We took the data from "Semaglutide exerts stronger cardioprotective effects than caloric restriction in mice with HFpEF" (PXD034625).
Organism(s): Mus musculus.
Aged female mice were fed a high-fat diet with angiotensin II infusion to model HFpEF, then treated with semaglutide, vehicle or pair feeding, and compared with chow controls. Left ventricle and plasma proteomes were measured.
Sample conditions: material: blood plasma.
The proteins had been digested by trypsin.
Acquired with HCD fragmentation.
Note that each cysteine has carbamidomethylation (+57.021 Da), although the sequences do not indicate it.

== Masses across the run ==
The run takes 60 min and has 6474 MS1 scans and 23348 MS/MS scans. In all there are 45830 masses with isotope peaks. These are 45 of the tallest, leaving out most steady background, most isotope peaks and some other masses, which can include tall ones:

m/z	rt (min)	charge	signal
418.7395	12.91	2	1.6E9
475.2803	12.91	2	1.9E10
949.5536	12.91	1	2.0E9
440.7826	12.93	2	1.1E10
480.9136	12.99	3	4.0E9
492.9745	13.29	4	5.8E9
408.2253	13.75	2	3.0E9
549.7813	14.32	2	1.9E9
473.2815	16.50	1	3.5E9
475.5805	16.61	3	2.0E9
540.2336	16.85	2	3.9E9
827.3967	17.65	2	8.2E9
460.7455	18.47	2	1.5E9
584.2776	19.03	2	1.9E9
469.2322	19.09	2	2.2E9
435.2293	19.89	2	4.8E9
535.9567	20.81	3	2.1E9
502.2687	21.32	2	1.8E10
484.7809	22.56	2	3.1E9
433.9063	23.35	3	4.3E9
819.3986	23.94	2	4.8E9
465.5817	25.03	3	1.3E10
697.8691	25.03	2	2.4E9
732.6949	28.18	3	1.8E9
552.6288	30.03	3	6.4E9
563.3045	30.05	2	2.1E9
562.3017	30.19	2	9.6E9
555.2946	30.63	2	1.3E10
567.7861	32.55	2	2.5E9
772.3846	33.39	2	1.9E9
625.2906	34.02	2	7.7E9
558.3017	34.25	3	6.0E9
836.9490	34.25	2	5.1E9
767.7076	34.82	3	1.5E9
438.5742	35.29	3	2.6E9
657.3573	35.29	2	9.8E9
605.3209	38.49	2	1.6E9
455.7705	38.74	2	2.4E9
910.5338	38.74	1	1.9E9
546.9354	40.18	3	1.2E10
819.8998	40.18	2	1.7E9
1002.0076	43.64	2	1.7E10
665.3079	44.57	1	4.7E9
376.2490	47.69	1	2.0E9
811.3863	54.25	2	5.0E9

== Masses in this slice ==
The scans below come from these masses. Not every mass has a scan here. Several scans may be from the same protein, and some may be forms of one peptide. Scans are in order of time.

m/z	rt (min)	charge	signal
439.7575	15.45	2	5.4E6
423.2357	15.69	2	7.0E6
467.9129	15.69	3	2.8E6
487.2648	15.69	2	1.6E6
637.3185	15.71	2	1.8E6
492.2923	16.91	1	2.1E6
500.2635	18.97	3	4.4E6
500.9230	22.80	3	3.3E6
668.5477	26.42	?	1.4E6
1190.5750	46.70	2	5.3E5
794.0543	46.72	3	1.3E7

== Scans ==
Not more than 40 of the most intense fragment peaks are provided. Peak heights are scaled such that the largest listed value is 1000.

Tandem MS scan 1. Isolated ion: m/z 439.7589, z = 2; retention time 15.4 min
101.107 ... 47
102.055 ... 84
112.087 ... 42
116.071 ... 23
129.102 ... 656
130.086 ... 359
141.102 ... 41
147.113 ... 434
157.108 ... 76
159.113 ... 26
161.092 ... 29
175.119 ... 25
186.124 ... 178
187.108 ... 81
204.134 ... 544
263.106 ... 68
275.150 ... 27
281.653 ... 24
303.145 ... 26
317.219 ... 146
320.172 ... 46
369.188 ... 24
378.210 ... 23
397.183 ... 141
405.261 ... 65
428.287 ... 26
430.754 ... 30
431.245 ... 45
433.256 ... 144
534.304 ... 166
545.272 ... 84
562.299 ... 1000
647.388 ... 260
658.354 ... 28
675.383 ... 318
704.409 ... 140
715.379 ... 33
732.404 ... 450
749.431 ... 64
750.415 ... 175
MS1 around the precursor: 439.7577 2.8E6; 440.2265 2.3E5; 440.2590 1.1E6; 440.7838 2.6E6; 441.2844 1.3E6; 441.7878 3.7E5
Peptide call: RYLELGK
Confidence: 99%
Protein: H-2 class I histocompatibility antigen, Q10 alpha chain (H2-Q10, P01898) (or a close relative)
Assigned peaks:
101.107,Imm-K
102.055,Imm-E
112.087,Imm-R-NH3
129.102,y1-H2O
130.086,y1-NH3
147.113,y1
186.124,y2-H2O
187.108,y2-NH3
204.134,y2
281.653,b4²⁺
303.145,b2-NH3
317.219,y3
320.172,b2
405.261,a3
430.754,precursor-H2O²⁺
431.245,precursor-NH3²⁺
433.256,b3
534.304,a4
545.272,b4-NH3
562.299,b4
647.388,a5
658.354,b5-NH3
675.383,b5
704.409,a6
715.379,b6-NH3
732.404,b6

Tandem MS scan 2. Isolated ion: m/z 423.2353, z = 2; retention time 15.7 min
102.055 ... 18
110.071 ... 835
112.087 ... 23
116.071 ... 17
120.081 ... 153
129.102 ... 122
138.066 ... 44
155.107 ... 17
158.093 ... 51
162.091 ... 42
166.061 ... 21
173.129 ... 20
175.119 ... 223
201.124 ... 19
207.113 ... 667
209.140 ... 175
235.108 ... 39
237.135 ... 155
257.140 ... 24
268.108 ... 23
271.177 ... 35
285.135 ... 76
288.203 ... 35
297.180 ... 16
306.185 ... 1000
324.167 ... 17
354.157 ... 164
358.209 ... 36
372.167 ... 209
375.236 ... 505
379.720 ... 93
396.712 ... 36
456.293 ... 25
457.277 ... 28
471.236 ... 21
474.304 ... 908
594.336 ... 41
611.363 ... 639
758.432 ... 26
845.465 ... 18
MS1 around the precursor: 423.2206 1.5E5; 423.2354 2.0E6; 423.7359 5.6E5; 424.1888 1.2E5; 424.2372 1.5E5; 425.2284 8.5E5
Peptide call: SFHVSLR
Confidence: 99%
Protein: H-2 class I histocompatibility antigen, Q10 alpha chain (H2-Q10, P01898)
Assigned peaks:
110.071,Imm-H
112.087,Imm-R-NH3
120.081,Imm-F
158.093,y1-NH3
173.129,int(SL-CO)
175.119,y1
201.124,int(SL)
207.113,a2
209.140,int(HV-CO)
235.108,b2
237.135,int(HV)
257.140,int(FH-CO)
271.177,y2-NH3
285.135,int(FH)
288.203,y2
297.180,y5-H2O²⁺
306.185,y5²⁺
324.167,int(HVS)
354.157,b3-H2O
358.209,y3-NH3
372.167,b3
375.236,y3
379.720,y6²⁺
456.293,y4-H2O
457.277,y4-NH3
471.236,b4
474.304,y4
594.336,y5-NH3
611.363,y5
758.432,y6
845.465,precursor

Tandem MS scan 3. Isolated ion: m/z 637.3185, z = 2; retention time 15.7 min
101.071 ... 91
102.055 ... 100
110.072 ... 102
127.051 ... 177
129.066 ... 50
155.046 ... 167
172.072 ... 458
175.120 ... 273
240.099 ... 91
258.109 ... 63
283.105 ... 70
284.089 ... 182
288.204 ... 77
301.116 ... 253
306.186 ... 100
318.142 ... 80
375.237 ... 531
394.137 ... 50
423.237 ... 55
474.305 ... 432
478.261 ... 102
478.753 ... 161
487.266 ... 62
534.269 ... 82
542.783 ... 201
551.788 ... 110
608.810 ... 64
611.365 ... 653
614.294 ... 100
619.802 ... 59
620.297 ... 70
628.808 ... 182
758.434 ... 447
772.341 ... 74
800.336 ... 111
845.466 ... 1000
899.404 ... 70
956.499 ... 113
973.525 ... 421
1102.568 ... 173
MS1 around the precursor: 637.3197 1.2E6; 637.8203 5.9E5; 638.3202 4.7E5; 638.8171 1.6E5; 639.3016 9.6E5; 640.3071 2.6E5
Compared with scan 2, the neutral mass is about 428.17 Da heavier. The two peak together, so the shorter may have broken off the longer in the ion source. The peaks in common include scan 2's y1, y2, y3, y4, y5, y5²⁺ and y6. Moved by the same mass: that scan's b3 to 800.336 (b7 here), b4 to 899.404 (b8 here).
Peptide call: GNEQSFHVSLR
Confidence: 99%
Protein: H-2 class I histocompatibility antigen, Q10 alpha chain (H2-Q10, P01898)
Assigned peaks:
101.071,Imm-Q
102.055,Imm-E
110.072,Imm-H
155.046,b2-NH3
172.072,b2
175.120,y1
240.099,int(EQ-H2O)
258.109,int(EQ)
283.105,b3-H2O
284.089,b3-NH3
288.204,y2
301.116,b3
306.186,y5²⁺
375.237,y3
423.237,y7²⁺
474.305,y4
478.261,y8-H2O²⁺
478.753,y8-NH3²⁺
487.266,y8²⁺
542.783,y9-H2O²⁺
551.788,y9²⁺
608.810,y10²⁺
611.365,y5
628.808,precursor-NH3²⁺
758.434,y6
772.341,a7
800.336,b7
845.466,y7
899.404,b8
956.499,y8-NH3
973.525,y8
1102.568,y9

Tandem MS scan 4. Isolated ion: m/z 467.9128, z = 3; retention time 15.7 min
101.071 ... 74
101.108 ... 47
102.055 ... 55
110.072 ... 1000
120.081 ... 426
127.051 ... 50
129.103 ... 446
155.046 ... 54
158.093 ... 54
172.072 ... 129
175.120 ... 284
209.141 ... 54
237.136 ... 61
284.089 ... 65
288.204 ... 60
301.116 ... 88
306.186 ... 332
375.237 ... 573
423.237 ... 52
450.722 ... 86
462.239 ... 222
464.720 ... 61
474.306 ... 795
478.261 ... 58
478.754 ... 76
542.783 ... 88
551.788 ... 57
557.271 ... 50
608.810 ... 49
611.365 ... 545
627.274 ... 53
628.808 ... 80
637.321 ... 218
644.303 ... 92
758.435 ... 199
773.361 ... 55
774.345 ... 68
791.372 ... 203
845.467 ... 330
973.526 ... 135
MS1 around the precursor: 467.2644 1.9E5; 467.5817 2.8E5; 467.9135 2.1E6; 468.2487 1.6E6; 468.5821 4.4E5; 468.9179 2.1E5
Compared with scan 3, this peptide measures about 128.09 Da heavier. Recurring here: that scan's y5, y5²⁺, y6, y7, y7²⁺, y8, y9²⁺ and y10²⁺.
Peptide call: KGNEQSFHVSLR
Confidence: 99%
Protein: H-2 class I histocompatibility antigen, Q10 alpha chain (H2-Q10, P01898)
Assigned peaks:
101.071,Imm-Q
101.108,a1
102.055,Imm-E
110.072,Imm-H
120.081,Imm-F
158.093,y1-NH3
172.072,int(GN)
175.120,y1
209.141,int(HV-CO)
237.136,int(HV)
288.204,y2
301.116,int(GNE)
306.186,y5²⁺
375.237,y3
423.237,y7²⁺
462.239,precursor-NH3³⁺
464.720,b8²⁺
474.306,y4
478.261,y8-H2O²⁺
478.754,y8-NH3²⁺
542.783,y9-H2O²⁺
551.788,y9²⁺
557.271,b5
608.810,y10²⁺
611.365,y5
627.274,b6-NH3
628.808,y11-NH3²⁺
637.321,y11²⁺
644.303,b6
758.435,y6
773.361,b7-H2O
774.345,b7-NH3
791.372,b7
845.467,y7
973.526,y8

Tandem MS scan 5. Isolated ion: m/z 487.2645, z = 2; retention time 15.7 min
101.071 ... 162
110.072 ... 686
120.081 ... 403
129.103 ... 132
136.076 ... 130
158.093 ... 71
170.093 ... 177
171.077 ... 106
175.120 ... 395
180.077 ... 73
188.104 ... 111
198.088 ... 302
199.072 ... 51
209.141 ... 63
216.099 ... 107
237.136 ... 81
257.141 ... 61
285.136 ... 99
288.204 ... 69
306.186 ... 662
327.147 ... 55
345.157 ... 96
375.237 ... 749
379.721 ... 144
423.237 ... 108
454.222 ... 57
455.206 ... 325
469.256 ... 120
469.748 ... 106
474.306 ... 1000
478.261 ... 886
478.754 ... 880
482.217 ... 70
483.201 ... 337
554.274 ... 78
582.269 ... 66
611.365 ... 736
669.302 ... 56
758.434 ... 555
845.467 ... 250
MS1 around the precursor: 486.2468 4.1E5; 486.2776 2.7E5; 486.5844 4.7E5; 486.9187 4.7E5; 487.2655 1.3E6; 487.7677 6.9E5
Relative to scan 2, the neutral mass is about 128.06 Da heavier. The two peak together, so the shorter may have broken off the longer in the ion source. The peaks in common include scan 2's y1, y2, y3, y4, y5, y5²⁺, y6 and y6²⁺.
Peptide call: QSFHVSLR
Confidence: 99%
Protein: H-2 class I histocompatibility antigen, Q10 alpha chain (H2-Q10, P01898)
Assigned peaks:
101.071,a1
110.072,Imm-H
120.081,Imm-F
158.093,y1-NH3
175.120,y1
188.104,a2
198.088,b2-H2O
199.072,b2-NH3
209.141,int(HV-CO)
216.099,b2
237.136,int(HV)
257.141,int(FH-CO)
285.136,int(FH)
288.204,y2
306.186,y5²⁺
345.157,b3-H2O
375.237,y3
379.721,y6²⁺
423.237,y7²⁺
474.306,y4
478.261,precursor-H2O²⁺
478.754,precursor-NH3²⁺
482.217,b4-H2O
483.201,b4-NH3
582.269,b5-NH3
611.365,y5
669.302,b6-NH3
758.434,y6
845.467,y7

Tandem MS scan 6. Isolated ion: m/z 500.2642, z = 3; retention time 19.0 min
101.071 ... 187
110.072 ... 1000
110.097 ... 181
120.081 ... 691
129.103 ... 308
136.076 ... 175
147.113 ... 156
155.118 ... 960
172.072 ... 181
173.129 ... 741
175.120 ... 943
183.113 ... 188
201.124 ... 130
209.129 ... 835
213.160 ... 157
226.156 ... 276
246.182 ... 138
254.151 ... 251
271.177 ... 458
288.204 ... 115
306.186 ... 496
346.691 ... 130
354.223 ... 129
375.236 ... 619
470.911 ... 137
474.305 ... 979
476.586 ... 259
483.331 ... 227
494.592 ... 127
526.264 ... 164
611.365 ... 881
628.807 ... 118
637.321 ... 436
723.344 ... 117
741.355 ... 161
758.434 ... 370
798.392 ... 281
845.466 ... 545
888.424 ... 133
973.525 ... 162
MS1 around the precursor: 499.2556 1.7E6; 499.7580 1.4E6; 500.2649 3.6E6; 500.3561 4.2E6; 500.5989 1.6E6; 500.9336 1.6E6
Against scan 4, the neutral mass is about 97.05 Da heavier. Recurring here: that scan's y3, y4, y5, y5²⁺, y6, y7, y8 and y11²⁺. Moved by the same mass: that scan's b6 to 741.355 (b7 here), b7 to 888.424 (b8 here).
Peptide call: (+26)-AKGNEQSFHVSLR
Confidence: 85%
Protein: H-2 class I histocompatibility antigen, Q10 alpha chain (H2-Q10, P01898)
Assigned peaks:
101.071,Imm-Q
110.072,Imm-H
120.081,Imm-F
172.072,int(GN)
173.129,int(SL-CO)
175.120,y1
183.113,int(SL-H2O)
201.124,int(SL)
209.129,b2-NH3
226.156,b2
271.177,y2-NH3
288.204,y2
306.186,y5²⁺
375.236,y3
474.305,y4
494.592,precursor-NH3³⁺
526.264,b5
611.365,y5
628.807,y11-NH3²⁺
637.321,y11²⁺
723.344,b7-H2O
741.355,b7
758.434,y6
845.466,y7
888.424,b8
973.525,y8

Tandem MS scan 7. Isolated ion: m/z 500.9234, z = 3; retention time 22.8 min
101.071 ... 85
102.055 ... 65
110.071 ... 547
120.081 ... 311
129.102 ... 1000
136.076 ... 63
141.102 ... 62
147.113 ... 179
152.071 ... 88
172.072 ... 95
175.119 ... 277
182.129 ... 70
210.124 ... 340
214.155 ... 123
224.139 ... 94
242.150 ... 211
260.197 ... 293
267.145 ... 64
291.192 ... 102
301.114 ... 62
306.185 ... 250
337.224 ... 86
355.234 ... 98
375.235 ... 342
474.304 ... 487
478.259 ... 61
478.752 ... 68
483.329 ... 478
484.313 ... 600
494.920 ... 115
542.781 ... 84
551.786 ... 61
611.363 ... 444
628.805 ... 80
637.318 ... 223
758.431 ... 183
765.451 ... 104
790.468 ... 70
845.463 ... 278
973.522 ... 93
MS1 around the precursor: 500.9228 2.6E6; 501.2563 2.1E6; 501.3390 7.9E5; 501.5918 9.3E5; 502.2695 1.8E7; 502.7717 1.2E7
Against scan 6, the neutral mass is about 1.98 Da heavier. Recurring here: scan 6's y3, y4, y5, y5²⁺, y6, y7, y8 and y11²⁺.
Peptide call: (fo)-AKGNEQSFHVSLR
Confidence: 65%
Lower-ranked matches: AK(fo)GNEQSFHVSLR, 25%
The peaks do not settle the modification site.
Protein: H-2 class I histocompatibility antigen, Q10 alpha chain (H2-Q10, P01898)
Assigned peaks (best match):
101.071,Imm-Q
102.055,Imm-E
110.071,Imm-H
120.081,Imm-F
172.072,int(GN)
175.119,y1
210.124,b2-H2O
267.145,b3-H2O
301.114,int(GNE)
306.185,y5²⁺
375.235,y3
474.304,y4
478.259,y8-H2O²⁺
478.752,y8-NH3²⁺
494.920,precursor-H2O³⁺
542.781,y9-H2O²⁺
551.786,y9²⁺
611.363,y5
628.805,y11-NH3²⁺
637.318,y11²⁺
758.431,y6
845.463,y7
973.522,y8

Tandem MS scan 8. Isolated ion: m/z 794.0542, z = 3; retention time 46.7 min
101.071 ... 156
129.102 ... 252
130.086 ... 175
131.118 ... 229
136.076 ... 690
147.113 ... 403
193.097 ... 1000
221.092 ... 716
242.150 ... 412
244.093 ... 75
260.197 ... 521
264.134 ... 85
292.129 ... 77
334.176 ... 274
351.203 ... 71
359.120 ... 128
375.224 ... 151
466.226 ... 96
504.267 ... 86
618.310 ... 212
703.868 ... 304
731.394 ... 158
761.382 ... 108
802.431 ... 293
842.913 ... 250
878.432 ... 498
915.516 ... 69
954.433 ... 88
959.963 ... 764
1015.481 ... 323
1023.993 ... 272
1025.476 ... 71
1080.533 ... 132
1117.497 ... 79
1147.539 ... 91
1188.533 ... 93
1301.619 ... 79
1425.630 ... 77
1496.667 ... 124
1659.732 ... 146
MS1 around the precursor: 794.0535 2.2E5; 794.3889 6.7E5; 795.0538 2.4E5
Peptide call: GYLQYAYDGRDYIALNEDLK
Confidence: 99%
Protein: H-2 class I histocompatibility antigen, Q10 alpha chain (H2-Q10, P01898)
Assigned peaks:
101.071,Imm-Q
129.102,y1-H2O
130.086,y1-NH3
136.076,Imm-Y
147.113,y1
193.097,a2
221.092,b2
242.150,int(LQ)
244.093,int(NE)
260.197,y2
264.134,int(QY-CO)
292.129,int(QY)
334.176,b3
359.120,int(NED)
375.224,y3
504.267,y4
618.310,y5
703.868,y12²⁺
731.394,y6
761.382,y13²⁺
802.431,y7
842.913,y14²⁺
878.432,y15²⁺
915.516,y8
959.963,y16²⁺
1015.481,y17-NH3²⁺
1023.993,y17²⁺
1080.533,y18²⁺

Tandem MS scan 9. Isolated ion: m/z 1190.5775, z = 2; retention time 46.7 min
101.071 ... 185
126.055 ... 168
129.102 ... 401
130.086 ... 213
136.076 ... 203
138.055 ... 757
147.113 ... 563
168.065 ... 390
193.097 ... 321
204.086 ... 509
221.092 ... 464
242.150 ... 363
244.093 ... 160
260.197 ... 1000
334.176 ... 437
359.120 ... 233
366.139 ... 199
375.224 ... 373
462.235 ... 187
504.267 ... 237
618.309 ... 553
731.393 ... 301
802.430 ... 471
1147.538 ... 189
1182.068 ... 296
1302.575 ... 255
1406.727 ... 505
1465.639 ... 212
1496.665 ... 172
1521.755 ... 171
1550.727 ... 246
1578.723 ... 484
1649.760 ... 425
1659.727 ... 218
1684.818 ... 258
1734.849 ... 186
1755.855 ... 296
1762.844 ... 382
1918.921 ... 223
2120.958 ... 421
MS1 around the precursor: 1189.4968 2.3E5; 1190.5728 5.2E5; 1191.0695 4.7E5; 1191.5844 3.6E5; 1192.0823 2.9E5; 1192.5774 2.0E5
The same neutral mass as scan 8, in a different charge state and at about the same time. The peaks in common include that scan's b3, y1, y2, y3, y4, y5, y6 and y7.
Peptide call: GYLQYAYDGRDYIALNEDLK
Confidence: 99%
Protein: H-2 class I histocompatibility antigen, Q10 alpha chain (H2-Q10, P01898)
Assigned peaks:
101.071,Imm-Q
129.102,y1-H2O
130.086,y1-NH3
136.076,Imm-Y
147.113,y1
193.097,a2
221.092,b2
242.150,int(LQ)
244.093,int(NE)
260.197,y2
334.176,b3
359.120,int(NED)
375.224,y3
462.235,b4
504.267,y4
618.309,y5
731.393,y6
802.430,y7
1182.068,precursor-NH3²⁺
1302.575,b11
1406.727,y12
1465.639,b12
1521.755,y13
1550.727,a13
1578.723,b13
1649.760,b14
1684.818,y14
1734.849,a15
1755.855,y15
1762.844,b15
1918.921,y16
2120.958,b18

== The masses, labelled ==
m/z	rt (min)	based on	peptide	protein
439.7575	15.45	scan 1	RYLELGK	H2-Q10 (or a close relative)
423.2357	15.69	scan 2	SFHVSLR	H2-Q10
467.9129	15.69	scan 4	KGNEQSFHVSLR	H2-Q10
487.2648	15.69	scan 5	QSFHVSLR	H2-Q10
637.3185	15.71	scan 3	GNEQSFHVSLR	H2-Q10
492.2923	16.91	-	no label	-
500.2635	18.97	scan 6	(+26)-AKGNEQSFHVSLR	H2-Q10
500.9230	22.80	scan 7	(fo)-AKGNEQSFHVSLR (site uncertain)	H2-Q10
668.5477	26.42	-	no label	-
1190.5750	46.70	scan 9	GYLQYAYDGRDYIALNEDLK	H2-Q10
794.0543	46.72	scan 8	GYLQYAYDGRDYIALNEDLK	H2-Q10

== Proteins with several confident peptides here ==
- Scans 1, 2, 3, 4, 5, 6, 7, 8 and 9: 7 peptides of H-2 class I histocompatibility antigen, Q10 alpha chain (H2-Q10, P01898). These scans cover residues 91-103, 136-155 and 194-200 of its 325 residues. 1 of the peptides could also come from a close relative.